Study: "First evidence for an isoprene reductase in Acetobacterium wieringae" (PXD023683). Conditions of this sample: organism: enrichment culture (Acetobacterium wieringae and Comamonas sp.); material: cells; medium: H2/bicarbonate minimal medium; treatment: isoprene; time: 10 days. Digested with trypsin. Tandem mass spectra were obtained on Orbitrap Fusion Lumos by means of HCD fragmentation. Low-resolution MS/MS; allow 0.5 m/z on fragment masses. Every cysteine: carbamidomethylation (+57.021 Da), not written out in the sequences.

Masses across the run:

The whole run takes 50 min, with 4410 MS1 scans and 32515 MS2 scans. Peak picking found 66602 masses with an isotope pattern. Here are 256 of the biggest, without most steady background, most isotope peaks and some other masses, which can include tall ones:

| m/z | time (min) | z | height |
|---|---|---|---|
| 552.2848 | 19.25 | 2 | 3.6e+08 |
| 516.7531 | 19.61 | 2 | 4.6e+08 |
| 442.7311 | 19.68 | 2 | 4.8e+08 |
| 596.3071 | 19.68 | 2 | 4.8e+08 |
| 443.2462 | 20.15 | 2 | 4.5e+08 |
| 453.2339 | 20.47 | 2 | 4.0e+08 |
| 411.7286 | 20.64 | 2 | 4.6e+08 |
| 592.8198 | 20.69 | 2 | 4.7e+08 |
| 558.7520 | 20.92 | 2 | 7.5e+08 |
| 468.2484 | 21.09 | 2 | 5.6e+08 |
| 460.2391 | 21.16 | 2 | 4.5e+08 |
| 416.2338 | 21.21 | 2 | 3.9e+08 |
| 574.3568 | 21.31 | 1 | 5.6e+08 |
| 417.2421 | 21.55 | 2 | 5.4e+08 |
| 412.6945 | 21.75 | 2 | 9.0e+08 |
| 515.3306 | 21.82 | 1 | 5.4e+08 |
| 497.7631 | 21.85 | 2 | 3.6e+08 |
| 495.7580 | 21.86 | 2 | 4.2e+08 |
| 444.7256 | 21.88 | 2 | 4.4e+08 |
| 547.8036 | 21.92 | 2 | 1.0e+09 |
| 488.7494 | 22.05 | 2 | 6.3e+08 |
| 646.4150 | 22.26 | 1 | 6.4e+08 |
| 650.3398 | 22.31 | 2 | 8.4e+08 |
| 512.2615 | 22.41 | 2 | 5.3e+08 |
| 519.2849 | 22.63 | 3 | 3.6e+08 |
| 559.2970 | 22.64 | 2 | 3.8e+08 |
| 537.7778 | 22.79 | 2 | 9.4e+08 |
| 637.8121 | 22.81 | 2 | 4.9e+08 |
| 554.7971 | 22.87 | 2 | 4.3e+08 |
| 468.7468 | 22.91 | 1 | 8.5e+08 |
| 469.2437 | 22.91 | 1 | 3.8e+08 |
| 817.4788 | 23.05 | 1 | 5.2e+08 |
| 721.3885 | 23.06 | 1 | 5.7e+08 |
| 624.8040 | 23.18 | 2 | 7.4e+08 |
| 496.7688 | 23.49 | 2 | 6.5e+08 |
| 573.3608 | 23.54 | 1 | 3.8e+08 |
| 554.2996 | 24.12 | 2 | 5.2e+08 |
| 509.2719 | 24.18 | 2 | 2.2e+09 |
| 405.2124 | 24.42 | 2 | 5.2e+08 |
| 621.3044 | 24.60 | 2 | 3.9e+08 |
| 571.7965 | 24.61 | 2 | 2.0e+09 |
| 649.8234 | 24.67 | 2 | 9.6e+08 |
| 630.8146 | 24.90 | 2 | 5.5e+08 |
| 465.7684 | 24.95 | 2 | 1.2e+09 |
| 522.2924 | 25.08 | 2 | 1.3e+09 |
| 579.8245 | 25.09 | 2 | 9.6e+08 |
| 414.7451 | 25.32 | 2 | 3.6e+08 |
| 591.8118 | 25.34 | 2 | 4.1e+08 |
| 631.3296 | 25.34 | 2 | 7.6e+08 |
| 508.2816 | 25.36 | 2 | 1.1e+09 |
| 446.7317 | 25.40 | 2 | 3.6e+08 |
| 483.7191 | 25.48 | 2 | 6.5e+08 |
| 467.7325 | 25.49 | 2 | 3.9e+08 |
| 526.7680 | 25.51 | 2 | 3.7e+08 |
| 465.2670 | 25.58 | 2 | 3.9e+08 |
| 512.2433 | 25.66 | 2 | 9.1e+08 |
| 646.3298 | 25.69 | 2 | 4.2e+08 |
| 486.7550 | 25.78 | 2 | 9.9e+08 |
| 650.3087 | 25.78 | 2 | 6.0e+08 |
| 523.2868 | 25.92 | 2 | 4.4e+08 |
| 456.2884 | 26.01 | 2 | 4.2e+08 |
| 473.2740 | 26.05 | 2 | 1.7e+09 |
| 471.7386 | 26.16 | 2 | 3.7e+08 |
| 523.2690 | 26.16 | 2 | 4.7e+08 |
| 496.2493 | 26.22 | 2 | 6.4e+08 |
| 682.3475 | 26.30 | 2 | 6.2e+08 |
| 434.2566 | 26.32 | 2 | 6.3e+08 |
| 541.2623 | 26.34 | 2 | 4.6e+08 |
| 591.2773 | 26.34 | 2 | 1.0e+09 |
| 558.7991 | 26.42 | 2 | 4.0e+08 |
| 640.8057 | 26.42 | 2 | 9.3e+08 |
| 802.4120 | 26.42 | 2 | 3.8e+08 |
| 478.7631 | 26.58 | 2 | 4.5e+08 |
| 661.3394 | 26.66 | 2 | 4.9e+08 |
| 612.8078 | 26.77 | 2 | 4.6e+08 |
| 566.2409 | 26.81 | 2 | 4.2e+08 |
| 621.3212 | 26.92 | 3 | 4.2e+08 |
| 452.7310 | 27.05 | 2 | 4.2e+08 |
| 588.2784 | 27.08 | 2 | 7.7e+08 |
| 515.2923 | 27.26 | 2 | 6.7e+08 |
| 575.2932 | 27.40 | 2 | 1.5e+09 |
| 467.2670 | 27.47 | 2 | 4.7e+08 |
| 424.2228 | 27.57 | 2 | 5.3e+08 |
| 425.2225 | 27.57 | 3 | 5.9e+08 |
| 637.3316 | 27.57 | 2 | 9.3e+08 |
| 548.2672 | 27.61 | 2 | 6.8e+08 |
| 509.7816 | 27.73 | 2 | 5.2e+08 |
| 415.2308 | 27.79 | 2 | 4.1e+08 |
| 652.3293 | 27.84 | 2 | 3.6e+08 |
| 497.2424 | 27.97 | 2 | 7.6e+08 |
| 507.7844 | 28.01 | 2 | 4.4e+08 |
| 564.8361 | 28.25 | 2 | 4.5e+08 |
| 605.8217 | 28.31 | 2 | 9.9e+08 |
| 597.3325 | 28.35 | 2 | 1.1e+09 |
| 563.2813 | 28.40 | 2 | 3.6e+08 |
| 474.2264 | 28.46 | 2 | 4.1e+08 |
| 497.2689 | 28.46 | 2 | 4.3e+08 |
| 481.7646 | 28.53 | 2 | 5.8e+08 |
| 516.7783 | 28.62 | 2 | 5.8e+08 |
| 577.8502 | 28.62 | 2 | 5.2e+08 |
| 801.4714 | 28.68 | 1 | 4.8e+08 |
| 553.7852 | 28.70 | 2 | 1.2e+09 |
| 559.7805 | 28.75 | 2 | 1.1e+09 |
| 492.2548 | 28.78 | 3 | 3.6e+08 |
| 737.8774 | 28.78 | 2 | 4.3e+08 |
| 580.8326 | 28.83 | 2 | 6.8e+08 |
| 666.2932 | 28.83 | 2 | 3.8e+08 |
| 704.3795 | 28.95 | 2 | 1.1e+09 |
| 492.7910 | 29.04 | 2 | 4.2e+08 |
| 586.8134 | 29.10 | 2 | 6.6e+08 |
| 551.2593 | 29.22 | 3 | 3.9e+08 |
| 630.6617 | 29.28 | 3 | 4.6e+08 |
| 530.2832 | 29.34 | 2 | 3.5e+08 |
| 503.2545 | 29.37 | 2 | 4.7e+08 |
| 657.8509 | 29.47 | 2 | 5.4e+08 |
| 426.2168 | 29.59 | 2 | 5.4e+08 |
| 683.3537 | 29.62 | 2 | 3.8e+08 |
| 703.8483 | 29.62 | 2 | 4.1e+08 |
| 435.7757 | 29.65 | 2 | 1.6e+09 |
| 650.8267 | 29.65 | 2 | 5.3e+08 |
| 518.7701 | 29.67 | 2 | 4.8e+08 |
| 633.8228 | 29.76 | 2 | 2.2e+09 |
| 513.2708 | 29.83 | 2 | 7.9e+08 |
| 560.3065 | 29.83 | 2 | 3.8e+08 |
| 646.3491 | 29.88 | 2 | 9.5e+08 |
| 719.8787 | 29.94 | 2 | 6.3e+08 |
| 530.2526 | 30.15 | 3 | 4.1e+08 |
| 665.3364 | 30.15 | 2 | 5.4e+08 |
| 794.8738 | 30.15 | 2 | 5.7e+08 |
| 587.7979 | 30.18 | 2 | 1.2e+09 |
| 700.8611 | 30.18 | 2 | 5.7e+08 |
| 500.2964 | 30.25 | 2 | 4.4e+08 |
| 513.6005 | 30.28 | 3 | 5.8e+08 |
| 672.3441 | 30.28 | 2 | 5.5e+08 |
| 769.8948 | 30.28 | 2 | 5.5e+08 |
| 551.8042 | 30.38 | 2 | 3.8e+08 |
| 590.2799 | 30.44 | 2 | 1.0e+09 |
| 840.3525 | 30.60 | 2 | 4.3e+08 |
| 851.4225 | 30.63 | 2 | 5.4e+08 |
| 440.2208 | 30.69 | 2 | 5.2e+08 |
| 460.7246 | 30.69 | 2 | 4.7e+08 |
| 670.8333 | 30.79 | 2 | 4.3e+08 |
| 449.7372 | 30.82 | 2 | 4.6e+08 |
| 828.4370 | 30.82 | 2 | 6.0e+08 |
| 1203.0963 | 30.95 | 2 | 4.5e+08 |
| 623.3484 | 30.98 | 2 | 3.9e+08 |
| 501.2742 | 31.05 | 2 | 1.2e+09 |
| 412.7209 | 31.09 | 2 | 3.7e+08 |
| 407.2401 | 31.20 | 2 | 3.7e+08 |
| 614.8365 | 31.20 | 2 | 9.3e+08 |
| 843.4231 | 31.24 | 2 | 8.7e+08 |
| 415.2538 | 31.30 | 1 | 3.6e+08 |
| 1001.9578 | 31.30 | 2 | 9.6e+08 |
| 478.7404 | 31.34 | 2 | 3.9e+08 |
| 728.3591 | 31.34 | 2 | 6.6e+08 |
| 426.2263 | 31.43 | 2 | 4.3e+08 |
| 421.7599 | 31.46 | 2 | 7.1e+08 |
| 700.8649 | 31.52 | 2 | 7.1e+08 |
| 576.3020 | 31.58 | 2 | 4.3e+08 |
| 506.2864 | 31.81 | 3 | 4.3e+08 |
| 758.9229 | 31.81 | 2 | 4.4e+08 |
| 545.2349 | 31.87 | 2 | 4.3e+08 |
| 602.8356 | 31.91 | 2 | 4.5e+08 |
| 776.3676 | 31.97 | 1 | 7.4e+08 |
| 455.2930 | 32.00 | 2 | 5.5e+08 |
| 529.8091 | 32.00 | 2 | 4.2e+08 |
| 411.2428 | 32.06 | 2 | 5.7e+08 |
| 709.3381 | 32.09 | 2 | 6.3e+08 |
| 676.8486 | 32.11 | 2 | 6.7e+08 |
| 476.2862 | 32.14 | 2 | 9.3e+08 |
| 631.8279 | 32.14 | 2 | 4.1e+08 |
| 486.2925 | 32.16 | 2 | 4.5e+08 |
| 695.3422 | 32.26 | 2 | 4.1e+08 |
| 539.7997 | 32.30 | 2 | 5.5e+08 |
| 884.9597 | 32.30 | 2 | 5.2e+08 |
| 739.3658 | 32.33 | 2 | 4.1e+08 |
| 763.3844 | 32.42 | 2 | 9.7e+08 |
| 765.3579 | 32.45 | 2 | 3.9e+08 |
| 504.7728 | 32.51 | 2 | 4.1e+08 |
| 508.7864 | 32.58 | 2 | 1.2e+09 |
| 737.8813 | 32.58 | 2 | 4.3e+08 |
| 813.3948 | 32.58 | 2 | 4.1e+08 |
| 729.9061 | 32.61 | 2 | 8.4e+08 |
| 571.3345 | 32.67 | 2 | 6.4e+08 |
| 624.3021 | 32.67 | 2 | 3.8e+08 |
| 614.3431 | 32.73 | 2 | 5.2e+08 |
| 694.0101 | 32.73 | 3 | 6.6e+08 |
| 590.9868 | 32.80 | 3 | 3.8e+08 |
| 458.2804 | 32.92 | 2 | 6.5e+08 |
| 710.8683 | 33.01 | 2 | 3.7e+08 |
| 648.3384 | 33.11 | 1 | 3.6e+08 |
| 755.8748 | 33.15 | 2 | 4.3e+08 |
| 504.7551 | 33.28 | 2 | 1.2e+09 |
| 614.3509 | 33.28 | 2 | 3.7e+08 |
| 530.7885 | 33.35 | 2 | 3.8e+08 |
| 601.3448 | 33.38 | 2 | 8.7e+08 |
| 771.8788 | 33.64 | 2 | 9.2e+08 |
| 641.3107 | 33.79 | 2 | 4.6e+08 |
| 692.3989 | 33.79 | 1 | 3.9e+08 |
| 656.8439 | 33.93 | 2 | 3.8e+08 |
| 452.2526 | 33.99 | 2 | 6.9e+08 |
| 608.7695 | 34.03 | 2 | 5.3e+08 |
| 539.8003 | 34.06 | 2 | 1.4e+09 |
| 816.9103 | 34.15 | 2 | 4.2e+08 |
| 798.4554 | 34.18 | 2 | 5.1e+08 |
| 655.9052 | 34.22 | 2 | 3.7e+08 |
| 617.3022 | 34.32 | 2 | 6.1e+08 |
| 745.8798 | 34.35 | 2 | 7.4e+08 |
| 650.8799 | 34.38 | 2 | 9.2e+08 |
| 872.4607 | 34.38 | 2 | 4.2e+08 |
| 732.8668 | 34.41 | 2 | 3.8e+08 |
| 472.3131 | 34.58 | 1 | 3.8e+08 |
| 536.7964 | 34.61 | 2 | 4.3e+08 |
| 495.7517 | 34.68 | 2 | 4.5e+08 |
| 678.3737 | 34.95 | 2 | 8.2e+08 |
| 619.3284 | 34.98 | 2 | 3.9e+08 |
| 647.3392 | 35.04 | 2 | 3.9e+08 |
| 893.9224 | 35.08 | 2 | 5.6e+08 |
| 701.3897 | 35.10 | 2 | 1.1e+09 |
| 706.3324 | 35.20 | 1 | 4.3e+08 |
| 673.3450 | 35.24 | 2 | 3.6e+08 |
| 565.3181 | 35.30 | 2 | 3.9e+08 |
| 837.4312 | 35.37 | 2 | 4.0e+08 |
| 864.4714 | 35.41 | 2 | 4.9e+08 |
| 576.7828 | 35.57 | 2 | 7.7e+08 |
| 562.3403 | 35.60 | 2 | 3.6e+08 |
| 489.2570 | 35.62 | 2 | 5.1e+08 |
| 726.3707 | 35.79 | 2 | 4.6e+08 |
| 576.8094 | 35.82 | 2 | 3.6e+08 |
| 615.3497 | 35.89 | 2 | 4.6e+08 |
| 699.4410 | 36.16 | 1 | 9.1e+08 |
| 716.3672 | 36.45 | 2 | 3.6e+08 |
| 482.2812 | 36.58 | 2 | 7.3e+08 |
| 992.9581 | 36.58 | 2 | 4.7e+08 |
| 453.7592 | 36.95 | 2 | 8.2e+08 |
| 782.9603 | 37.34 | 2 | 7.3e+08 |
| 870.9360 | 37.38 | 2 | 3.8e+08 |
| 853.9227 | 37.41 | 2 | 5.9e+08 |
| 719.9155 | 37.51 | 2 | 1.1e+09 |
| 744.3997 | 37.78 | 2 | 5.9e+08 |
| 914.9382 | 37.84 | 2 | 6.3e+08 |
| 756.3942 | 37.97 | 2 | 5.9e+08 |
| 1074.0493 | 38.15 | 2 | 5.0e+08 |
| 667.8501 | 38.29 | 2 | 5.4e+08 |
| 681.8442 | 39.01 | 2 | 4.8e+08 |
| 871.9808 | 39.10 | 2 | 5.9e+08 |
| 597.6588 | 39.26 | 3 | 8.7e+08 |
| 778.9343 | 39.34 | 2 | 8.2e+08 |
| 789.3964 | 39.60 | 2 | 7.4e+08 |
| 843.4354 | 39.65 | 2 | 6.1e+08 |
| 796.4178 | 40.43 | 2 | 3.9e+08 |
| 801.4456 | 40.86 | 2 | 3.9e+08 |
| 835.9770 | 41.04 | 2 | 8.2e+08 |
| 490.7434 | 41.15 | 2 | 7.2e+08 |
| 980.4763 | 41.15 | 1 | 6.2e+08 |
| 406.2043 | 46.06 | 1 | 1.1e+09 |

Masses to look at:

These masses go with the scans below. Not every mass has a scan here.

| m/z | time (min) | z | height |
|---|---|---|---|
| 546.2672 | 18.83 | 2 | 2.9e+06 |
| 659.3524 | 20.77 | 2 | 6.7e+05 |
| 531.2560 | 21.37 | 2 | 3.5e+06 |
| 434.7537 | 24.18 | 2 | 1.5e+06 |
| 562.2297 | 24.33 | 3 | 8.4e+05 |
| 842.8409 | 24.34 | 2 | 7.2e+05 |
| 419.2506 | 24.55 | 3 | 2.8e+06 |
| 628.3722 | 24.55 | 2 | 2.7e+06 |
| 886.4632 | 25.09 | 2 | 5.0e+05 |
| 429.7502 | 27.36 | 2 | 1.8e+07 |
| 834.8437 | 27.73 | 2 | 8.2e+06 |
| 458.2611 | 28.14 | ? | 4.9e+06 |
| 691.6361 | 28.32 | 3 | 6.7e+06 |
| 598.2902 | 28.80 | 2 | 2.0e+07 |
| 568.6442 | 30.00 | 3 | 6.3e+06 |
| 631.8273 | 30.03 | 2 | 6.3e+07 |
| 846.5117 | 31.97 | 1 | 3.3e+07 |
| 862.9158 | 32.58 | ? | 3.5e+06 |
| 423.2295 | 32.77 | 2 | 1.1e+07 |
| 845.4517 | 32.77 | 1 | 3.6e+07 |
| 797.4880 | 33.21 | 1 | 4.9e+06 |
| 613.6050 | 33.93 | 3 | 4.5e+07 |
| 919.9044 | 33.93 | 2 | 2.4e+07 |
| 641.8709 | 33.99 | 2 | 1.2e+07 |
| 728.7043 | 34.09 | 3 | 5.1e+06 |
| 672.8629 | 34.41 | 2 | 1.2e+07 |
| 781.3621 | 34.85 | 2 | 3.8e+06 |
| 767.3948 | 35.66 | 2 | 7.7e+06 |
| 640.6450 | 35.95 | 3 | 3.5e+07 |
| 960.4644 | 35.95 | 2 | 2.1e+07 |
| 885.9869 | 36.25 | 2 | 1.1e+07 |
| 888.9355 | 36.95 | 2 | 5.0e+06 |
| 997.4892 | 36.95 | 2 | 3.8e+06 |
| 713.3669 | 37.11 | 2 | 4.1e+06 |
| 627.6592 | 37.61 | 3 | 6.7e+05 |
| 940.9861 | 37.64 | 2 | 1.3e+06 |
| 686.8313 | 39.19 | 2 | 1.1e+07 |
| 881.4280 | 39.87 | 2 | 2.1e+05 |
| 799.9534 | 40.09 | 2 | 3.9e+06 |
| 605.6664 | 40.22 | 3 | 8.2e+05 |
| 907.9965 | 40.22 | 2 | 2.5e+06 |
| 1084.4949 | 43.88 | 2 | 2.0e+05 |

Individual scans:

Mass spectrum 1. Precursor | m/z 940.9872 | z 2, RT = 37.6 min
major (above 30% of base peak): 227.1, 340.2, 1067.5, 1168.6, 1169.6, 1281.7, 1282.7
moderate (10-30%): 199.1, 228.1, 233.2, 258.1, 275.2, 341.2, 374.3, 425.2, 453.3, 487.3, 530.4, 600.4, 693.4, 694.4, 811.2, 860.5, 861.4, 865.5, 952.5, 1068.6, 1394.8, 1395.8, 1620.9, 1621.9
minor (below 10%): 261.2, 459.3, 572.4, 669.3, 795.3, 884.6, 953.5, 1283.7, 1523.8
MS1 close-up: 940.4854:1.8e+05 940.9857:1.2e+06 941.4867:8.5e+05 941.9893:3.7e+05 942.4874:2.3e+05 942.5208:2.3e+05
Matched peaks:
275.2 → y2+ +QK
374.3 → y3+ +V
530.4 → y5+ +GV
693.4 → y6+ +Y
865.5 → y8+ +GD
952.5 → y9+ +S
1067.5 → y10+ +D
1168.6 → y11+ +T
1281.7 → y12+ +I
1394.8 → y13+ +I
1523.8 → y14+ +E
1620.9 → y15+ +P
811.2 → y15++
884.6 → y16++ +F
261.2 → b2+ +IF
487.3 → b4+ +PE
600.4 → b5+ +I
258.1 → y2-NH3+
340.2 → b3-H2O+
233.2 → a2+
459.3 → a4+
572.4 → a5+
694.4 → y6+ iso1
953.5 → y9+ iso1
1068.6 → y10+ iso1
1169.6 → y11+ iso1
1282.7 → y12+ iso1
1395.8 → y13+ iso1
1621.9 → y15+ iso1
Best candidate: IFPEIITDSGDYGVVQK
Match probability: 99%

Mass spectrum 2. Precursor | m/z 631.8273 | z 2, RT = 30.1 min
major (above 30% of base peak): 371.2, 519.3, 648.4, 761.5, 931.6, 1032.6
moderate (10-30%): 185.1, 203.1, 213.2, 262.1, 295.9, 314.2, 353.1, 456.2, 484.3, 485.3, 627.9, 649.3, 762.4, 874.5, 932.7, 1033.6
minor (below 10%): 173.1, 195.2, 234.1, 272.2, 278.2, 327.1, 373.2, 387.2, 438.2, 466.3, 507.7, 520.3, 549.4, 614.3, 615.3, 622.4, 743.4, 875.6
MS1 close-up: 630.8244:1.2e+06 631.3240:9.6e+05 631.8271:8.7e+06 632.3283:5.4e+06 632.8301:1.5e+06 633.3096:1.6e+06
Matched peaks:
262.1 → y2+ +DK
519.3 → y5+ +GSI
648.4 → y6+ +E
761.5 → y7+ +I
874.5 → y8+ +L
438.2 → y8++
931.6 → y9+ +G
466.3 → y9++
1032.6 → y10+ +T
743.4 → y7-H2O+
213.2 → b2-H2O+
314.2 → b3-H2O+
371.2 → b4-H2O+
484.3 → b5-H2O+
203.1 → a2+
520.3 → y5+ iso1
649.3 → y6+ iso1
762.4 → y7+ iso1
875.6 → y8+ iso1
932.7 → y9+ iso1
1033.6 → y10+ iso1
Best candidate: ETTGLIEGSIDK
Match probability: 99%

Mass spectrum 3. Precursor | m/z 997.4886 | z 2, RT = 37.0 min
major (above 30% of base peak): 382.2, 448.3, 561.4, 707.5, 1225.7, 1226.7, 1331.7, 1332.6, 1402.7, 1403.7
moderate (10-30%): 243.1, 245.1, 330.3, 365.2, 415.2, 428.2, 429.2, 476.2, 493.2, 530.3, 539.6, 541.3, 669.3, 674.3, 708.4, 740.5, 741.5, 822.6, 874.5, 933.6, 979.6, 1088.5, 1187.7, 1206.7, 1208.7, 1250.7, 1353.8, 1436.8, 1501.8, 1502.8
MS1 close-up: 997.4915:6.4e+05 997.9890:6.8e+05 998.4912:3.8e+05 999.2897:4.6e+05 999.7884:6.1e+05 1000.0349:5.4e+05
Matched peaks:
448.3 → y4+
561.4 → y5+ +I
674.3 → y6+ +I
874.5 → y8+ +AE
1088.5 → y10+ +DV
1187.7 → y11+ +V
1331.7 → y13+ +GS
1402.7 → y14+ +A
1501.8 → y15+ +V
365.2 → b3+ +YSN
493.2 → b4+ +Q
245.1 → y2-NH3+
476.2 → b4-NH3+
1332.6 → y13+ iso1
1403.7 → y14+ iso1
1502.8 → y15+ iso1
Best candidate: YSNQVAGSVDVAEIIGEDK
Match probability: 99%

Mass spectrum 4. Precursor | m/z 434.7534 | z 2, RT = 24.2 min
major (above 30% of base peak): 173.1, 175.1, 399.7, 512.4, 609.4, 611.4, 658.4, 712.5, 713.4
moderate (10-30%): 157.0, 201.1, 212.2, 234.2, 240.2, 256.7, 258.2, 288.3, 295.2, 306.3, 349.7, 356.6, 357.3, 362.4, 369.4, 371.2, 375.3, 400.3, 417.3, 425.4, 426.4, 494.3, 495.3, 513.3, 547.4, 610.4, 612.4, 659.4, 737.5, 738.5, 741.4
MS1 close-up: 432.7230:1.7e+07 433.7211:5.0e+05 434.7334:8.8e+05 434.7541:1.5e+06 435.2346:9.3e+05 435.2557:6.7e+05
Matched peaks:
175.1 → y1+ +R
288.3 → y2+ +L
425.4 → y3+ +H
512.4 → y4+ +S
256.7 → y4++
611.4 → y5+ +V
306.3 → y5++
712.5 → y6+ +T
258.2 → b3+ +GVT
357.3 → b4+ +V
494.3 → y4-H2O+
495.3 → y4-NH3+
240.2 → b3-H2O+
513.3 → y4+ iso1
612.4 → y5+ iso1
713.4 → y6+ iso1
Best candidate: GVTVSHLR
Match probability: 99%

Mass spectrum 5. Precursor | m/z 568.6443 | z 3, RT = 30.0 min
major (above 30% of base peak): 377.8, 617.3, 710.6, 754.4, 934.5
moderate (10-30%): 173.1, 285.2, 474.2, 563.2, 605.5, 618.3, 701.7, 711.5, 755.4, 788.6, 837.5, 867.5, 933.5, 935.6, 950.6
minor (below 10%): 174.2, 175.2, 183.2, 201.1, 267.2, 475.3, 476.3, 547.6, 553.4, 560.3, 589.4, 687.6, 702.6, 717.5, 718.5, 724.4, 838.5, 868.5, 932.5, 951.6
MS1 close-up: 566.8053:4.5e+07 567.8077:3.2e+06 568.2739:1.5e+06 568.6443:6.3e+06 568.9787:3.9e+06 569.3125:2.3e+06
Matched peaks:
560.3 → y5+
617.3 → y6+ +G
754.4 → y7+ +H
377.8 → y7++
867.5 → y8+ +I
605.5 → y11++ +DNL
710.6 → y13++ +PI
474.2 → y13+++
788.6 → y15++ +GV
285.2 → b3+ +KGV
724.4 → b7+
837.5 → b8+ +L
950.6 → b9+ +I
267.2 → b3-H2O+
932.5 → b9-H2O+
618.3 → y6+ iso1
755.4 → y7+ iso1
838.5 → b8+ iso1
868.5 → y8+ iso1
951.6 → b9+ iso1
Best candidate: KGVPIDNLIHGGAQER
Match probability: 99%

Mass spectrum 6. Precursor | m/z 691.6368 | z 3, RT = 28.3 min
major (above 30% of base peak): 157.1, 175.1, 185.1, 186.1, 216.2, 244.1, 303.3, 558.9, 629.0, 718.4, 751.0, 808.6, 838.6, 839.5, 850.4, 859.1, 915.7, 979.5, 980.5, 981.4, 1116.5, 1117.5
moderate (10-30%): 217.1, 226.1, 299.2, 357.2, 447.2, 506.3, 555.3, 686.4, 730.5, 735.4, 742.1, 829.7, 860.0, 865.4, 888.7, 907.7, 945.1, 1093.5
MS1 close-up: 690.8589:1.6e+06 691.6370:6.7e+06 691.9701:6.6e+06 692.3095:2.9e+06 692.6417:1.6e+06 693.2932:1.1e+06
Matched peaks:
175.1 → y1+ +R
303.3 → y2+ +K
555.3 → y4+ +HD
718.4 → y5+ +Y
865.4 → y6+ +F
979.5 → y7+ +N
1093.5 → y8+ +N
629.0 → y9++ +Y
686.4 → y10++ +D
751.0 → y11++ +E
808.6 → y12++ +D
859.1 → y13++ +T
915.7 → y14++ +L
244.1 → b2+ +NE
357.2 → b3+ +L
157.1 → y1-H2O+
742.1 → y11-H2O++
226.1 → b2-H2O+
216.2 → a2+
Best candidate: NELTDEDYNNFYHDKR
Match probability: 99%

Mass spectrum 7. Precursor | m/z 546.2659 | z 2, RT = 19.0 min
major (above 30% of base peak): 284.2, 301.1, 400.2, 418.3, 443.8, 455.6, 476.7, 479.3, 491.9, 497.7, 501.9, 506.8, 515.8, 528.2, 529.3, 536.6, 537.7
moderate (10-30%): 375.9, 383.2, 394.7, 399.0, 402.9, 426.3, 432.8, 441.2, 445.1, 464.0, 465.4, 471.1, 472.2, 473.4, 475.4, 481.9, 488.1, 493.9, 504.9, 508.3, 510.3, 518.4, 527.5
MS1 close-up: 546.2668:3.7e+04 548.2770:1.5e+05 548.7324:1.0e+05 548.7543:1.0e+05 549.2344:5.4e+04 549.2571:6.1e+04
Matched peaks: no ion series assigned
Best candidate: unidentified

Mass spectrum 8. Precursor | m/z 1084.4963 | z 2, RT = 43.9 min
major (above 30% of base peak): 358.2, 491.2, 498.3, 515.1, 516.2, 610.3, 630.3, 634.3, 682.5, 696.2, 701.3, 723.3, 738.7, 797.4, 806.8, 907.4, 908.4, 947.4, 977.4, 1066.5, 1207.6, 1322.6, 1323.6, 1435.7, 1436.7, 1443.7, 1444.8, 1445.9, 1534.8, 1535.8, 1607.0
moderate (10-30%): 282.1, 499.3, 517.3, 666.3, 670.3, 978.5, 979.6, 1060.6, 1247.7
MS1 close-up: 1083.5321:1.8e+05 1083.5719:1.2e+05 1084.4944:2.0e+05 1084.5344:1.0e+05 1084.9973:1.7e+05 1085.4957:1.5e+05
Matched peaks:
491.2 → y4+
947.4 → y8+
1060.6 → y9+ +L
1207.6 → y10+ +F
1322.6 → y11+ +D
1435.7 → y12+ +L
1534.8 → y13+ +V
634.3 → b6+
1323.6 → y11+ iso1
1436.7 → y12+ iso1
1535.8 → y13+ iso1
Best candidate: TDMSQAVLDFLNDQVDKND
Match probability: 90%

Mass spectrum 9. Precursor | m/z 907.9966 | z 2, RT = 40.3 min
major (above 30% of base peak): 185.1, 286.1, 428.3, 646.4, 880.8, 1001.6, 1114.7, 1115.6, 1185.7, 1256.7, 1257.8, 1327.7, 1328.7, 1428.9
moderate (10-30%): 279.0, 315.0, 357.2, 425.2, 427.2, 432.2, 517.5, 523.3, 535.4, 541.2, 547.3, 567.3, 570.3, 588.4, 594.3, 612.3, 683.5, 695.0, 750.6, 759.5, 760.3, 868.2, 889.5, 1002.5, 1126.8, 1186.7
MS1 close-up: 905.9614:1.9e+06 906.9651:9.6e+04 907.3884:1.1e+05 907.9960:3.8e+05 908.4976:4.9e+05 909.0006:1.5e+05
Matched peaks:
432.2 → y4+
547.3 → y5+ +D
646.4 → y6+ +V
759.5 → y7+ +I
1001.6 → y9+ +NQ
1114.7 → y10+ +L
1185.7 → y11+ +A
1256.7 → y12+ +A
1327.7 → y13+ +A
1428.9 → y14+ +T
185.1 → b2+ +IA
286.1 → b3+ +T
541.2 → b6-H2O+
612.3 → b7-H2O+
683.5 → b8-H2O+
1002.5 → y9+ iso1
1186.7 → y11+ iso1
1257.8 → y12+ iso1
1328.7 → y13+ iso1
Best candidate: IATTTAAALNQIVDDVAK
Match probability: 99%

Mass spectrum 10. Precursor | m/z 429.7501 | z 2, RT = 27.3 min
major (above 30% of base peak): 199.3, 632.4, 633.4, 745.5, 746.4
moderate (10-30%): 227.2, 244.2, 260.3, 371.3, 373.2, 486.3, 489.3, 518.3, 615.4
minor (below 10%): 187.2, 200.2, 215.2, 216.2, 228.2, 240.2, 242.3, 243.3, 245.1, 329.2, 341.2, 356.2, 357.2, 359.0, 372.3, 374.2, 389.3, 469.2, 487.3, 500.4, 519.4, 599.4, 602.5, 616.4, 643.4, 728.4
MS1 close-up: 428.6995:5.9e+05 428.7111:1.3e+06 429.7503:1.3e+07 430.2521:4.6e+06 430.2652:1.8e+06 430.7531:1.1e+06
Matched peaks:
260.3 → y2+ +LK
389.3 → y3+ +E
518.3 → y4+ +E
632.4 → y5+ +N
745.5 → y6+ +L
373.2 → y6++
227.2 → b2+ +IL
341.2 → b3+ +N
599.4 → b5+ +EE
242.3 → y2-H2O+
371.3 → y3-H2O+
500.4 → y4-H2O+
615.4 → y5-NH3+
728.4 → y6-NH3+
199.3 → a2+
519.4 → y4+ iso1
616.4 → y5-NH3+ iso1
633.4 → y5+ iso1
746.4 → y6+ iso1
Best candidate: ILNEELK
Match probability: 80%

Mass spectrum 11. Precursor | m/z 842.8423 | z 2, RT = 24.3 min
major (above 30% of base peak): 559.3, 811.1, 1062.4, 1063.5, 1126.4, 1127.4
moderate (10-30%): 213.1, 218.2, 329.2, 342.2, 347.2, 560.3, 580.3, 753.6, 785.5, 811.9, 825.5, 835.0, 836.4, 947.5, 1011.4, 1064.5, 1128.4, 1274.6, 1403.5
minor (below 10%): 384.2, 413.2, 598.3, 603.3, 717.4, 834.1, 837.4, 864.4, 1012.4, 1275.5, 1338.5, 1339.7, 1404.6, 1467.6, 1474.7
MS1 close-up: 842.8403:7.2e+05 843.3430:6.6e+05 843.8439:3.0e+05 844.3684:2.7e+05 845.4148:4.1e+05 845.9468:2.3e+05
Matched peaks:
218.2 → y2+ +AK
347.2 → y3+ +E
559.3 → y5+ +PD
785.5 → y13++
603.3 → b5+
717.4 → b6+ +N
864.4 → b7+ +F
1011.4 → b8+ +M(+15.99)
1126.4 → b9+ +D
1338.5 → b11+ +PD
1467.6 → b12+ +E
329.2 → y3-H2O+
836.4 → a7+
834.1 → prec-H2O++
560.3 → y5+ iso1
1012.4 → b8+ iso1
1127.4 → b9+ iso1
Best candidate: DTDRDNFM(+15.99)DPDEAK
Match probability: 99%

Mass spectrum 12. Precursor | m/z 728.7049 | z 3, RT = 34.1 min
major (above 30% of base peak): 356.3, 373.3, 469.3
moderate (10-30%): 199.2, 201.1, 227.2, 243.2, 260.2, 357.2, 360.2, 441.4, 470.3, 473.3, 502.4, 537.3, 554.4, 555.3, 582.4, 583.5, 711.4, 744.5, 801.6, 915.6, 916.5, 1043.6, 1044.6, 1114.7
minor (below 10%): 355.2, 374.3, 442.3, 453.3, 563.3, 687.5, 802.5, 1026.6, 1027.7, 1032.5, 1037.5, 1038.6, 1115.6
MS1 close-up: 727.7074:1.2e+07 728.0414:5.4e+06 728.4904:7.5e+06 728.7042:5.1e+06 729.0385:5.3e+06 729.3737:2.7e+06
Matched peaks:
360.2 → y3+ +NAR
687.5 → y6+ +TII
744.5 → y7+ +G
801.6 → y8+ +G
915.6 → y9+ +N
1043.6 → y11+ +GA
1114.7 → y12+ +A
243.2 → b3+ +GNA
1026.6 → y11-NH3+
355.2 → b4-NH3+
554.4 → b6-H2O+
711.4 → b8-NH3+
473.3 → b5+ or y4+
802.5 → y8+ iso1
916.5 → y9+ iso1
1027.7 → y11-NH3+ iso1
1044.6 → y11+ iso1
1115.6 → y12+ iso1
Best candidate: GNAETVVGAAEAAGANGGTIINAR
Match probability: 90%

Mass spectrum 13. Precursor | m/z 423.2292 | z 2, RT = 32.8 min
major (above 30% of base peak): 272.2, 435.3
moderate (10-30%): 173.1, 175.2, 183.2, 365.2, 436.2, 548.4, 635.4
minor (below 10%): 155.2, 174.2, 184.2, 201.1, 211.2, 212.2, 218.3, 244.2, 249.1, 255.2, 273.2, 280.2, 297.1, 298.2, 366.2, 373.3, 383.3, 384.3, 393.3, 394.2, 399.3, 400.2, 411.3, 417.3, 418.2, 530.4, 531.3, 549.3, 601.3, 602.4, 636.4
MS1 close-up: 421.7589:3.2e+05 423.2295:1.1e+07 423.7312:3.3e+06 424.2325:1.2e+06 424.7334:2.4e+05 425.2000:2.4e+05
Matched peaks:
175.2 → y1+ +R
272.2 → y2+ +P
435.3 → y3+ +Y
548.4 → y4+ +I
635.4 → y5+ +S
211.2 → b2+ +(-17.03)-QV
298.2 → b3+ +S
411.3 → b4+ +I
255.2 → y2-NH3+
417.3 → y3-H2O+
418.2 → y3-NH3+
530.4 → y4-H2O+
280.2 → b3-H2O+
393.3 → b4-H2O+
183.2 → a2+
383.3 → a4+
436.2 → y3+ iso1
549.3 → y4+ iso1
636.4 → y5+ iso1
Best candidate: (-17.03)-QVSIYPR
Match probability: 99%

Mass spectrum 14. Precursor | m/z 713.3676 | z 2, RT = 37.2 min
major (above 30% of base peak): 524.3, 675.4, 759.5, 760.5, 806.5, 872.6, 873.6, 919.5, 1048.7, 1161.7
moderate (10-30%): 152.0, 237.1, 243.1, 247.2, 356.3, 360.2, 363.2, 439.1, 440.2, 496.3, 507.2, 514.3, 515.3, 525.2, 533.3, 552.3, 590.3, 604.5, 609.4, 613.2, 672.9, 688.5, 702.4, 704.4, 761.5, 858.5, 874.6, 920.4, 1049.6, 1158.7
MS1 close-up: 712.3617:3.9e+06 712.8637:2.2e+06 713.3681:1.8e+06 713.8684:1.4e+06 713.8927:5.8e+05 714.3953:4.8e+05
Matched peaks:
363.2 → y3+ +SEK
533.3 → y5+ +GL
604.5 → y6+ +A
675.4 → y7+ +A
806.5 → y8+ +M
919.5 → y9+ +L
1048.7 → y10+ +E
1161.7 → y11+ +I
507.2 → b4+
247.2 → b2-H2O+
360.2 → b3-H2O+
237.1 → a2+
704.4 → prec-H2O++
920.4 → y9+ iso1
1049.6 → y10+ iso1
Best candidate: YTIELMAAGLSEK
Match probability: 99%

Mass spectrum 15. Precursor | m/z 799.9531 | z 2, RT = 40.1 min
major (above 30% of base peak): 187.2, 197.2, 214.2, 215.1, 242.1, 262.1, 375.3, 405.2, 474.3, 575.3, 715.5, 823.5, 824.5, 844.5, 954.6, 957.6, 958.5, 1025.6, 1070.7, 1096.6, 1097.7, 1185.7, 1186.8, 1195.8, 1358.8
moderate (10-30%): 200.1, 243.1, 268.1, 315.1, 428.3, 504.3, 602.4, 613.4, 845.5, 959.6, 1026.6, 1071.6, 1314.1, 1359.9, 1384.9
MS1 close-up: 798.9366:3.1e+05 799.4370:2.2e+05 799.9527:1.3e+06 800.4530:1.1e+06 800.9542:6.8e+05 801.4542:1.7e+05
Matched peaks:
262.1 → y2+ +DK
375.3 → y3+ +I
474.3 → y4+ +V
602.4 → y5+ +Q
715.5 → y6+ +L
844.5 → y7+ +E
957.6 → y8+ +L
1070.7 → y9+ +L
1185.7 → y10+ +D
1384.9 → y12+ +AQ
197.2 → b2-H2O+
268.1 → b3-H2O+
187.2 → a2+
845.5 → y7+ iso1
958.5 → y8+ iso1
1071.6 → y9+ iso1
1186.8 → y10+ iso1
Best candidate: LTAQDLLELQVIDK
Match probability: 99%

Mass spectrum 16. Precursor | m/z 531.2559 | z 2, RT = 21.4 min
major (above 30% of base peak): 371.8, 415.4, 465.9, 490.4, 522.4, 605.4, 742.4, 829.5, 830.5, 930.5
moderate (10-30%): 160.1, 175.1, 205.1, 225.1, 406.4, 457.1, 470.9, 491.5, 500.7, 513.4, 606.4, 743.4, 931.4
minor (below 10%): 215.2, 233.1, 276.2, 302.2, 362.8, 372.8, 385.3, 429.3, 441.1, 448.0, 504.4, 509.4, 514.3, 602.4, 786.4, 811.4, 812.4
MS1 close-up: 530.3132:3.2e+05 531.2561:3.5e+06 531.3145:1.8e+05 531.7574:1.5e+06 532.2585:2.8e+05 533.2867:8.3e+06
Matched peaks:
175.1 → y1+ +R
276.2 → y2+ +T
490.4 → y4+ +TI
605.4 → y5+ +D
742.4 → y6+ +H
371.8 → y6++
829.5 → y7+ +S
415.4 → y7++
930.5 → y8+ +T
465.9 → y8++
233.1 → b2+ +MT
457.1 → b4+ +SH
786.4 → b7+ +DTI
362.8 → y6-H2O++
811.4 → y7-H2O+
406.4 → y7-H2O++
215.2 → b2-H2O+
302.2 → b3-H2O+
205.1 → a2+
429.3 → a4+
522.4 → prec-H2O++
491.5 → y4+ iso1
606.4 → y5+ iso1
743.4 → y6+ iso1
830.5 → y7+ iso1
931.4 → y8+ iso1
Best candidate: MTSHDTITR
Match probability: 99%

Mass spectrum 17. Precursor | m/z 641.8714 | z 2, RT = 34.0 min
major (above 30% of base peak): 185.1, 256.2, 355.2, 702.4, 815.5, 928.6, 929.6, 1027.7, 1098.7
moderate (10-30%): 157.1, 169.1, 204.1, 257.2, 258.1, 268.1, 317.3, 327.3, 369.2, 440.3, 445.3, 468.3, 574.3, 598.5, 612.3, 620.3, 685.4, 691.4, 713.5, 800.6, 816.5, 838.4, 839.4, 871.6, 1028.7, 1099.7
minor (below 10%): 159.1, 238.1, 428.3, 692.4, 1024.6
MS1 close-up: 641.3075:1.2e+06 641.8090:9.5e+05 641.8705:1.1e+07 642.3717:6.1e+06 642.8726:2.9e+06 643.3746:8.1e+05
Matched peaks:
204.1 → y2+ +GK
317.3 → y3+ +L
445.3 → y4+ +Q
574.3 → y5+ +E
702.4 → y6+ +Q
815.5 → y7+ +L
928.6 → y8+ +L
1027.7 → y9+ +V
1098.7 → y10+ +A
598.5 → y11++ +P
185.1 → b2+ +SP
256.2 → b3+ +A
355.2 → b4+ +V
468.3 → b5+ +L
838.4 → b8+ +LQE
428.3 → y4-NH3+
685.4 → y6-NH3+
238.1 → b3-H2O+
691.4 → b7-H2O+
157.1 → a2+
327.3 → a4+
440.3 → a5+
816.5 → y7+ iso1
839.4 → b8+ iso1
929.6 → y8+ iso1
1028.7 → y9+ iso1
1099.7 → y10+ iso1
Best candidate: SPAVLLQEQLGK
Match probability: 99%

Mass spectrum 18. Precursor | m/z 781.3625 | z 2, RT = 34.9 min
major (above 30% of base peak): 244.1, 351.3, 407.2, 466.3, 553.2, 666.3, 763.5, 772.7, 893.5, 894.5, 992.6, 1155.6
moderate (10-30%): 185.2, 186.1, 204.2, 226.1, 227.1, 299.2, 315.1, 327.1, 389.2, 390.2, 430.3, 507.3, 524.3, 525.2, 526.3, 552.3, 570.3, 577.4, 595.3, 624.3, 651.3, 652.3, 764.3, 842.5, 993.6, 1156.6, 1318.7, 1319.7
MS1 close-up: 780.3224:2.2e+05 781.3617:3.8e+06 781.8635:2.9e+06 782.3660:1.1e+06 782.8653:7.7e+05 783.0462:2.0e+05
Matched peaks:
204.2 → y2+ +GK
351.3 → y3+ +F
466.3 → y4+ +D
595.3 → y5+ +E
666.3 → y6+ +A
893.5 → y8+ +IN
992.6 → y9+ +V
1155.6 → y10+ +Y
1318.7 → y11+ +Y
244.1 → b2+ +QD
407.2 → b3+ +Y
570.3 → b4+ +Y
186.1 → y2-H2O+
577.4 → y5-H2O+
226.1 → b2-H2O+
389.2 → b3-H2O+
552.3 → b4-H2O+
553.2 → b4-NH3+
651.3 → b5-H2O+
772.7 → prec-H2O++
894.5 → y8+ iso1
993.6 → y9+ iso1
1156.6 → y10+ iso1
1319.7 → y11+ iso1
Best candidate: QDYYVINAEDFGK
Match probability: 99%

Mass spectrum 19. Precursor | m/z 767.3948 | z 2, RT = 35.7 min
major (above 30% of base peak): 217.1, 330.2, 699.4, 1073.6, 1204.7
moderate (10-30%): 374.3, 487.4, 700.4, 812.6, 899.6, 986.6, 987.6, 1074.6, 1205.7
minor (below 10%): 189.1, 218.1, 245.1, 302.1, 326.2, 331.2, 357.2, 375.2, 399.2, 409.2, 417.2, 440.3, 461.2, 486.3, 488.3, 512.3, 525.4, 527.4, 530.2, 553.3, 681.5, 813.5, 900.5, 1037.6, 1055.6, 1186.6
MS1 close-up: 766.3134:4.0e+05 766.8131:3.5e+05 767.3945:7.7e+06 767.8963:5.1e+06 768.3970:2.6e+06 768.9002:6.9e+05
Matched peaks:
374.3 → y4+
487.4 → y5+ +I
699.4 → y7+ +PD
812.6 → y8+ +I
899.6 → y9+ +S
986.6 → y10+ +S
1073.6 → y11+ +S
1204.7 → y12+ +M
217.1 → b2+ +SE
330.2 → b3+ +I
461.2 → b4+ +M
681.5 → y7-H2O+
1055.6 → y11-H2O+
1186.6 → y12-H2O+
530.2 → b5-H2O+
189.1 → a2+
302.1 → a3+
488.3 → y5+ iso1
700.4 → y7+ iso1
813.5 → y8+ iso1
900.5 → y9+ iso1
987.6 → y10+ iso1
1074.6 → y11+ iso1
1205.7 → y12+ iso1
Best candidate: SEIMSSSIPDIGGIK
Match probability: 99%

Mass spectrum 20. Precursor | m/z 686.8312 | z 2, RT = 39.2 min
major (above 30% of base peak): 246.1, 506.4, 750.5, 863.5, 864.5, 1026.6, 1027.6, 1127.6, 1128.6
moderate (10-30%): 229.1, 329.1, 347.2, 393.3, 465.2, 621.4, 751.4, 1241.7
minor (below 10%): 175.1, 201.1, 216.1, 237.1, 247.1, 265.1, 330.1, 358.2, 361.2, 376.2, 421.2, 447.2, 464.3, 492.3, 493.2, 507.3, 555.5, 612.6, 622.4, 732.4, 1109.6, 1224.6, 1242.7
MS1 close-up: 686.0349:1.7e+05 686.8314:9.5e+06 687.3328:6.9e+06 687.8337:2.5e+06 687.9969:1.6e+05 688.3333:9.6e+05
Matched peaks:
175.1 → y1+ +R
393.3 → y3+ +FA
506.4 → y4+ +I
621.4 → y5+ +D
750.5 → y6+ +E
863.5 → y7+ +I
1026.6 → y8+ +Y
1127.6 → y9+ +T
1241.7 → y10+ +N
347.2 → b3+ +MNT
376.2 → y3-NH3+
732.4 → y6-H2O+
555.5 → y9-H2O++
1224.6 → y10-NH3+
612.6 → y10-H2O++
229.1 → b2-NH3+
329.1 → b3-H2O+
492.3 → b4-H2O+
246.1 → b2+ or y2+
507.3 → y4+ iso1
622.4 → y5+ iso1
751.4 → y6+ iso1
864.5 → y7+ iso1
1027.6 → y8+ iso1
1128.6 → y9+ iso1
1242.7 → y10+ iso1
Best candidate: MNTYIEDIFAR
Match probability: 99%

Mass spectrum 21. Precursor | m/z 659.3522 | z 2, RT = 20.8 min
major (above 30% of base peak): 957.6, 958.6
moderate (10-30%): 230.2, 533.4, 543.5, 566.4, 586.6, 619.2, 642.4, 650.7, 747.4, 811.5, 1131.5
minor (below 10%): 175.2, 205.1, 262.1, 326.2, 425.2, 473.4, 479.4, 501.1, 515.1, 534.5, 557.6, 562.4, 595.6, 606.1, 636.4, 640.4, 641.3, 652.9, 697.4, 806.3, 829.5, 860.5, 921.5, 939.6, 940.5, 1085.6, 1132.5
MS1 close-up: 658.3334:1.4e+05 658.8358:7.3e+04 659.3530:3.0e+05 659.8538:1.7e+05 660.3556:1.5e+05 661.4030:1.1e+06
Matched peaks:
262.1 → y2+ +DK
425.2 → y3+ +Y
562.4 → y4+ +H
619.2 → y5+ +G
747.4 → y6+ +K
860.5 → y7+ +L
957.6 → y8+ +P
479.4 → y8++
1085.6 → y9+ +K
543.5 → y9++
586.6 → b10++
939.6 → y8-H2O+
205.1 → a2+
650.7 → prec-H2O++
958.6 → y8+ iso1
Best candidate: MTKPLKGHYDK
Match probability: 99%

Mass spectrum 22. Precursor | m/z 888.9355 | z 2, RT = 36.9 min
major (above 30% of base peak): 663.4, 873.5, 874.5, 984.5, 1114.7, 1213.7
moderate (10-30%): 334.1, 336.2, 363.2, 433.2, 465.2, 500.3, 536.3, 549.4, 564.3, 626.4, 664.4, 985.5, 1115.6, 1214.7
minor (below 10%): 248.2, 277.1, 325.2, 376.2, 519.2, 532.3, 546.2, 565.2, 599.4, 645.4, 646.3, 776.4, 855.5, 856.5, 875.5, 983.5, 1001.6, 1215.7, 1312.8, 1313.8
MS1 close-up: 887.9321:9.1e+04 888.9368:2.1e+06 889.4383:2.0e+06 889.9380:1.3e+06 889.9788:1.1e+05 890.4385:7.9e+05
Matched peaks:
248.2 → y2+ +TK
363.2 → y3+ +D
549.4 → y4+ +W
663.4 → y5+ +N
873.5 → y7+ +PI
1001.6 → y8+ +Q
1114.7 → y9+ +L
1213.7 → y10+ +V
1312.8 → y11+ +V
336.2 → b3+ +M(+15.99)GM
465.2 → b4+ +E
564.3 → b5+ +V
532.3 → y4-NH3+
855.5 → y7-H2O+
856.5 → y7-NH3+
546.2 → b5-H2O+
536.3 → a5+
776.4 → y6+ or b7+
983.5 → b9-H2O+ or y8-H2O+
984.5 → b9-NH3+ or y8-NH3+
565.2 → b5+ iso1
664.4 → y5+ iso1
874.5 → y7+ iso1
1115.6 → y9+ iso1
1214.7 → y10+ iso1
1313.8 → y11+ iso1
Best candidate: M(+15.99)GMEVVLQPINWDTK
Match probability: 75%
Runners-up: MGM(+15.99)EVVLQPINWDTK (25%)

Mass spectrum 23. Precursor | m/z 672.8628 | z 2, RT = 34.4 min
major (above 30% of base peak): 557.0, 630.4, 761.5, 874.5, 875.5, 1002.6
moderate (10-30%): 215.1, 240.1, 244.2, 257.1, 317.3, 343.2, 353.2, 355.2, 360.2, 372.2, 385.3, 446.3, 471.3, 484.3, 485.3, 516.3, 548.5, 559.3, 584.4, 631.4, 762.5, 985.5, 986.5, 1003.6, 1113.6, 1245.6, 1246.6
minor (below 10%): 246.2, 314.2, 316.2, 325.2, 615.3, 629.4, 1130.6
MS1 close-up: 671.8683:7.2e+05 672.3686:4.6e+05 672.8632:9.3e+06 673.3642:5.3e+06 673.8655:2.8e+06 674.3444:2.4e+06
Matched peaks:
246.2 → y2+ +VK
317.3 → y3+ +A
446.3 → y4+ +E
559.3 → y5+ +L
630.4 → y6+ +A
761.5 → y7+ +M
874.5 → y8+ +L
1002.6 → y9+ +Q
1130.6 → y10+ +Q
1245.6 → y11+ +D
215.1 → b2+ +VD
343.2 → b3+ +Q
471.3 → b4+ +Q
584.4 → b5+ +L
985.5 → y9-NH3+
1113.6 → y10-NH3+
557.0 → y10-H2O++
325.2 → b3-H2O+
631.4 → y6+ iso1
762.5 → y7+ iso1
875.5 → y8+ iso1
986.5 → y9-NH3+ iso1
1003.6 → y9+ iso1
1246.6 → y11+ iso1
Best candidate: VDQQLMALEAVK
Match probability: 99%

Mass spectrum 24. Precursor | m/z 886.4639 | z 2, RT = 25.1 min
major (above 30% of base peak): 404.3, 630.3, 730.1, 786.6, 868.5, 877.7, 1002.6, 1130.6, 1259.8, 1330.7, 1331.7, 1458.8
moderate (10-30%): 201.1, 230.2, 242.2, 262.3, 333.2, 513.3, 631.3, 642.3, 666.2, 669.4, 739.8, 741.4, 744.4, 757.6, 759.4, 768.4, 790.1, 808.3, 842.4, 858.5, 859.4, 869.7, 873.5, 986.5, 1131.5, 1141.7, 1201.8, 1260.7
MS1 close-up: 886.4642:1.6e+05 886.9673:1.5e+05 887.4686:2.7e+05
Matched peaks:
744.4 → y6+
873.5 → y7+ +E
1002.6 → y8+ +E
1130.6 → y9+ +Q
1259.8 → y10+ +E
630.3 → y10++
1330.7 → y11+ +A
1458.8 → y12+ +K
730.1 → y12++
786.6 → y13++ +L
201.1 → b2+ +AE
513.3 → b5+ +LKA
642.3 → b6+ +E
877.7 → prec-H2O++
1131.5 → y9+ iso1
1260.7 → y10+ iso1
1331.7 → y11+ iso1
Best candidate: AELKAEQEEAQKIER
Match probability: 99%

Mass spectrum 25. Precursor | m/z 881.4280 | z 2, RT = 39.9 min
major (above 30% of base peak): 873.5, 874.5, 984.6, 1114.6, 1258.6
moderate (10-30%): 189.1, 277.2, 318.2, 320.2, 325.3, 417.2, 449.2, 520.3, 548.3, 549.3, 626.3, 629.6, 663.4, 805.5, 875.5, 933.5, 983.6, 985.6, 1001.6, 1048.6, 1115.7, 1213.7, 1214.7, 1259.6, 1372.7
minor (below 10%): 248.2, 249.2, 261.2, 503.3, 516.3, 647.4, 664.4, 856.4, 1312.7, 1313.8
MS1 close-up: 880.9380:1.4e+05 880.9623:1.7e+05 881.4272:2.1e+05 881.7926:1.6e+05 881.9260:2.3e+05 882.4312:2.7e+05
Matched peaks:
248.2 → y2+ +TK
549.3 → y4+ +WD
663.4 → y5+ +N
873.5 → y7+ +PI
1001.6 → y8+ +Q
1114.6 → y9+ +L
1213.7 → y10+ +V
1312.7 → y11+ +V
189.1 → b2+ +MG
320.2 → b3+ +M
449.2 → b4+ +E
548.3 → b5+ +V
647.4 → b6+ +V
985.6 → b9+ +LQP
856.4 → y7-NH3+
983.6 → y8-H2O+
984.6 → y8-NH3+
520.3 → a5+
664.4 → y5+ iso1
874.5 → y7+ iso1
1115.7 → y9+ iso1
1214.7 → y10+ iso1
Best candidate: MGMEVVLQPINWDTK as its M+1 isotope
Match probability: 55%
Runners-up: MGMEVVLQ(+0.98)PINWDTK (15%); MGMEVVLQPIN(+0.98)WDTK (10%)

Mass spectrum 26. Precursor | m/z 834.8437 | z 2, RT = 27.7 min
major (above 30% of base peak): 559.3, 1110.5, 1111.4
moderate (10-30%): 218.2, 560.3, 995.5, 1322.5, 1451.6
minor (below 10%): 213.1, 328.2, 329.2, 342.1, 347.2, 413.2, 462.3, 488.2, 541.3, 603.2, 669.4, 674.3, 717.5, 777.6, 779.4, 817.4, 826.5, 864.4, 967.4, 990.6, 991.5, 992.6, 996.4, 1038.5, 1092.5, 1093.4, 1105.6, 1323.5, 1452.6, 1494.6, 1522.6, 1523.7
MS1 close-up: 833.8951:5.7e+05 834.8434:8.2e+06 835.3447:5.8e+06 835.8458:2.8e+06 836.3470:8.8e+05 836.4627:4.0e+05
Against scan 11, this peptide measures about 16.00 Da lighter. The peaks in common include scan 11's b5+, b7+, y2+, y3+ and y5+. Shifted by that mass, divided by the ion's charge: that scan's b8+ to 995.5, b9+ to 1110.5, b11+ to 1322.5, b12+ to 1451.6, y13++ to 777.6.
Matched peaks:
218.2 → y2+ +AK
347.2 → y3+ +E
462.3 → y4+ +D
559.3 → y5+ +P
674.3 → y6+ +D
669.4 → y11++
777.6 → y13++ +TD
488.2 → b4+
603.2 → b5+ +D
864.4 → b7+ +NF
995.5 → b8+ +M
1110.5 → b9+ +D
1322.5 → b11+ +PD
1451.6 → b12+ +E
1522.6 → b13+ +A
329.2 → y3-H2O+
541.3 → y5-H2O+
1092.5 → b9-H2O+
1093.4 → b9-NH3+
967.4 → a8+
1494.6 → a13+
560.3 → y5+ iso1
996.4 → b8+ iso1
1111.4 → b9+ iso1
1323.5 → b11+ iso1
1523.7 → b13+ iso1
Best candidate: DTDRDNFMDPDEAK
Match probability: 99%

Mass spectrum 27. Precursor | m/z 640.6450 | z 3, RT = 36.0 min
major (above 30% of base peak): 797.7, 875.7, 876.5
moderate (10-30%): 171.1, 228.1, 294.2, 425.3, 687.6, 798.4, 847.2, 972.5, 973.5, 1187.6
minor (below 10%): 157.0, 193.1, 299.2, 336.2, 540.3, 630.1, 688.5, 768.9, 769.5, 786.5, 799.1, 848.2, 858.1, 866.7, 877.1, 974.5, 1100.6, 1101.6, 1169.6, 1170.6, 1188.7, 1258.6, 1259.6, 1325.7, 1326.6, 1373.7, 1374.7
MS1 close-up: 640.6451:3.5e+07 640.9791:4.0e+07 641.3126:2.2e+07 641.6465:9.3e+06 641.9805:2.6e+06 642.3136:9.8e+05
Matched peaks:
294.2 → y2+ +FK
425.3 → y3+ +M
540.3 → y4+ +D
786.5 → y6+ +FV
972.5 → y8+ +GE
1100.6 → y9+ +K
1187.6 → y10+ +S
1258.6 → y11+ +A
630.1 → y11++
1373.7 → y12+ +D
687.6 → y12++
768.9 → y13++ +Y
797.7 → y14++ +G
847.2 → y15++ +V
875.7 → y16++ +G
171.1 → b2+ +AV
228.1 → b3+ +G
1169.6 → y10-H2O+
866.7 → y16-H2O++
299.2 → a4+
973.5 → y8+ iso1
1101.6 → y9+ iso1
1188.7 → y10+ iso1
1259.6 → y11+ iso1
1374.7 → y12+ iso1
Best candidate: AVGVGYDASKGEFVDMFK
Match probability: 99%

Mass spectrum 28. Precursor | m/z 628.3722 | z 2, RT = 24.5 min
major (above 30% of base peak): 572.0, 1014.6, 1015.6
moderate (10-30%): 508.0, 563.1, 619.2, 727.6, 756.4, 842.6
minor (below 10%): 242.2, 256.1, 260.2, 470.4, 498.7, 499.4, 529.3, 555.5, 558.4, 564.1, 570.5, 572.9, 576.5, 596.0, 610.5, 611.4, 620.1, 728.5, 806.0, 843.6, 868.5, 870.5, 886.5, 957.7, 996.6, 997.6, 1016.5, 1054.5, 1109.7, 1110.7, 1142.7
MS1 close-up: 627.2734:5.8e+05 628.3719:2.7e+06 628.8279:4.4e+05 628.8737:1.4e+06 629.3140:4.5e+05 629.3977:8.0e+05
Matched peaks:
260.2 → y2+ +LK
470.4 → y4+ +PL
727.6 → y6+ +TR
842.6 → y7+ +D
957.7 → y8+ +D
1014.6 → y9+ +G
508.0 → y9++
1142.7 → y10+ +K
572.0 → y10++
242.2 → b2+ +IK
529.3 → b5+ +GDD
996.6 → b9+
1109.7 → b10+ +L
555.5 → b10++
563.1 → y10-H2O++
728.5 → y6+ iso1
843.6 → y7+ iso1
1015.6 → y9+ iso1
1110.7 → b10+ iso1
Best candidate: IKGDDTRPLLK
Match probability: 99%

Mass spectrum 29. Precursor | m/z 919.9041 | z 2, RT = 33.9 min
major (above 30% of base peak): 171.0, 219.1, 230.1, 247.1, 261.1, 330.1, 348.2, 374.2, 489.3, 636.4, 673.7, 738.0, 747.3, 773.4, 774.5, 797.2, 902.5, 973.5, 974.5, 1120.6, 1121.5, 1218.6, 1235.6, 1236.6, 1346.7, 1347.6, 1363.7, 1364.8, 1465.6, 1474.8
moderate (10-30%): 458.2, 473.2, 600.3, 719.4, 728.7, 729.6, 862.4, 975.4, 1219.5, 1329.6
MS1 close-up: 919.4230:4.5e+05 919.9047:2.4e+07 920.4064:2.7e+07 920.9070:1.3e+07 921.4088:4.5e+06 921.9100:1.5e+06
Matched peaks:
261.1 → y2+ +NK
374.2 → y3+ +L
489.3 → y4+ +D
636.4 → y5+ +F
773.4 → y6+ +H
902.5 → y7+ +E
973.5 → y8+ +A
1120.6 → y9+ +F
1235.6 → y10+ +D
1363.7 → y11+ +Q
797.2 → y13++ +TQ
862.4 → y14++ +M
247.1 → b2+ +DM
348.2 → b3+ +T
719.4 → b6+ +QQD
1465.6 → b12+
330.1 → b3-H2O+
458.2 → b4-H2O+
219.1 → a2+
774.5 → y6+ iso1
974.5 → y8+ iso1
1121.5 → y9+ iso1
1236.6 → y10+ iso1
1364.8 → y11+ iso1
Best candidate: DMTQQDFAEHFDLNK
Match probability: 99%

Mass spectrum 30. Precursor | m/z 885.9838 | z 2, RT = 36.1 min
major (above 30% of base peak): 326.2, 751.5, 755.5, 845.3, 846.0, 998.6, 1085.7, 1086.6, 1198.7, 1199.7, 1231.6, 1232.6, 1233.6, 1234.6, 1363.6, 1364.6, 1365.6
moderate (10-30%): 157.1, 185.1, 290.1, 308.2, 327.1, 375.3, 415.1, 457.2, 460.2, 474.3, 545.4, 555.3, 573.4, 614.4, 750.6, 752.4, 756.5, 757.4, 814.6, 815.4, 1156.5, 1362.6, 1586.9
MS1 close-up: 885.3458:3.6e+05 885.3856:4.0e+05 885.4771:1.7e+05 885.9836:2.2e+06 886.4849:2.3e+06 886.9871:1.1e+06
Matched peaks:
375.3 → y3+ +TVR
545.4 → y5+ +GI
755.5 → y7+ +PI
998.6 → y9+ +NE
1085.7 → y10+ +S
1198.7 → y11+ +L
750.6 → y14++ +SDV
1586.9 → y15+ +S
185.1 → b2+ +AI
474.3 → b5+ +SSD
573.4 → b6+ +V
457.2 → b5-NH3+
555.3 → b6-H2O+
157.1 → a2+ or y1-H2O+
756.5 → y7+ iso1
1086.6 → y10+ iso1
1199.7 → y11+ iso1
Best candidate: AISSDVLSNEPIGITVR
Match probability: 99%

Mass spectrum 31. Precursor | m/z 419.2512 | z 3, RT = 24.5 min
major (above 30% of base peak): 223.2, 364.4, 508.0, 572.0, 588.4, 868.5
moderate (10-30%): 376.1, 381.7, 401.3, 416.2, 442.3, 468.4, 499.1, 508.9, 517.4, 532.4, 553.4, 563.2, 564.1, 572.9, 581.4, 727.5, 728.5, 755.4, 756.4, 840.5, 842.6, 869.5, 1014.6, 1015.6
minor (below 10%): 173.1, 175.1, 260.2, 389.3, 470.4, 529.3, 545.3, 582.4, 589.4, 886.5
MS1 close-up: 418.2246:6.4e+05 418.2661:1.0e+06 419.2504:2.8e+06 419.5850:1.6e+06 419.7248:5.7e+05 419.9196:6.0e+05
Same neutral mass as scan 28, at another charge and at about the same time. The peaks in common include that scan's b5+, y2+, y4+, y6+, y7+, y9+, y9++ and y10++.
Matched peaks:
260.2 → y2+ +LK
470.4 → y4+ +PL
727.5 → y6+ +TR
364.4 → y6++
842.6 → y7+ +D
1014.6 → y9+ +GD
508.0 → y9++
572.0 → y10++ +K
529.3 → b5+
442.3 → b8++ +TRP
499.1 → b9++ or y9-H2O++
728.5 → y6+ iso1
Best candidate: IKGDDTRPLLK
Match probability: 99%

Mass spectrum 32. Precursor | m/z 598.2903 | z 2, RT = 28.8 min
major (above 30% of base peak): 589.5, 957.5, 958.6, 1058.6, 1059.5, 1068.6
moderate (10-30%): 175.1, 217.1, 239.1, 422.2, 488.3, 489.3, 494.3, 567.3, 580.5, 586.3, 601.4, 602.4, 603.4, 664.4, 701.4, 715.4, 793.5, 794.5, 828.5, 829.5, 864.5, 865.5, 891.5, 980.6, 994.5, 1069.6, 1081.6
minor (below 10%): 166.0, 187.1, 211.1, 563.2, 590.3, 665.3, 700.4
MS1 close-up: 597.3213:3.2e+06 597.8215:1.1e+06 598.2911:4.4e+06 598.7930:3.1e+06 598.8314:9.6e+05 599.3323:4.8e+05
Matched peaks:
175.1 → y1+ +R
586.3 → y4+ +YTF
715.4 → y5+ +E
828.5 → y6+ +I
957.5 → y7+ +E
1058.6 → y8+ +T
239.1 → b2+ +HT
211.1 → a2+
589.5 → prec-H2O++
829.5 → y6+ iso1
958.6 → y7+ iso1
1059.5 → y8+ iso1
Best candidate: HTEIEYTFR
Match probability: 99%

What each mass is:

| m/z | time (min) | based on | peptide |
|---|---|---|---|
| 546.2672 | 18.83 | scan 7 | unassigned |
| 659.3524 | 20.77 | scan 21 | MTKPLKGHYDK |
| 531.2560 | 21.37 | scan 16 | MTSHDTITR |
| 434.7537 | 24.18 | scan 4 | GVTVSHLR |
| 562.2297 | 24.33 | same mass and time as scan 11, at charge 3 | DTDRDNFM(+15.99)DPDEAK |
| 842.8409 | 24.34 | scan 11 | DTDRDNFM(+15.99)DPDEAK |
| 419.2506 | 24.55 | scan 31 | IKGDDTRPLLK |
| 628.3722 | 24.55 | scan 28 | IKGDDTRPLLK |
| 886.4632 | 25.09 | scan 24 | AELKAEQEEAQKIER |
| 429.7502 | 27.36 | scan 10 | ILNEELK (uncertain) |
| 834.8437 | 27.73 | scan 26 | DTDRDNFMDPDEAK |
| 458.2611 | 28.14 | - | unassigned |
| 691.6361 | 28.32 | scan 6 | NELTDEDYNNFYHDKR |
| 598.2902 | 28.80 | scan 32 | HTEIEYTFR |
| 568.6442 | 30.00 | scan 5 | KGVPIDNLIHGGAQER |
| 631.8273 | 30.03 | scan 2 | ETTGLIEGSIDK |
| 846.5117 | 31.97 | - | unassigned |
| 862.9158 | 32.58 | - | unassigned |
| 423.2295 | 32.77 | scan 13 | (-17.03)-QVSIYPR |
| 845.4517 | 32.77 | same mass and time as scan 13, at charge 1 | (-17.03)-QVSIYPR |
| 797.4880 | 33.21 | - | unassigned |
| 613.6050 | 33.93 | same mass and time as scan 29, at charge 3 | DMTQQDFAEHFDLNK |
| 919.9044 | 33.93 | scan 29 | DMTQQDFAEHFDLNK |
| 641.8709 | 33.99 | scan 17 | SPAVLLQEQLGK |
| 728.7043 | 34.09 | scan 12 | GNAETVVGAAEAAGANGGTIINAR |
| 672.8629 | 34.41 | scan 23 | VDQQLMALEAVK |
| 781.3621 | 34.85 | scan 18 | QDYYVINAEDFGK |
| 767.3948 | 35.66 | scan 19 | SEIMSSSIPDIGGIK |
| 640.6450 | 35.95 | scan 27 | AVGVGYDASKGEFVDMFK |
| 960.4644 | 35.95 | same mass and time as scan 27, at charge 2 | AVGVGYDASKGEFVDMFK |
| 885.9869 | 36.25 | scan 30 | AISSDVLSNEPIGITVR |
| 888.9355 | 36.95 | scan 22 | M(+15.99)GMEVVLQPINWDTK (site uncertain) |
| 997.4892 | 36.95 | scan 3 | YSNQVAGSVDVAEIIGEDK |
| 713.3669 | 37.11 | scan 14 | YTIELMAAGLSEK |
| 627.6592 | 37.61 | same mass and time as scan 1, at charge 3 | IFPEIITDSGDYGVVQK |
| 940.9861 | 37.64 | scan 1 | IFPEIITDSGDYGVVQK |
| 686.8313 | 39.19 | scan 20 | MNTYIEDIFAR |
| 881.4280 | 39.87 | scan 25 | MGMEVVLQPINWDTK as its M+1 isotope (uncertain) |
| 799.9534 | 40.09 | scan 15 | LTAQDLLELQVIDK |
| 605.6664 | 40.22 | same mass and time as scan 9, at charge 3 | IATTTAAALNQIVDDVAK |
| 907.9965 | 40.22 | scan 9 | IATTTAAALNQIVDDVAK |
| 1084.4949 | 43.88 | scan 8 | TDMSQAVLDFLNDQVDKND |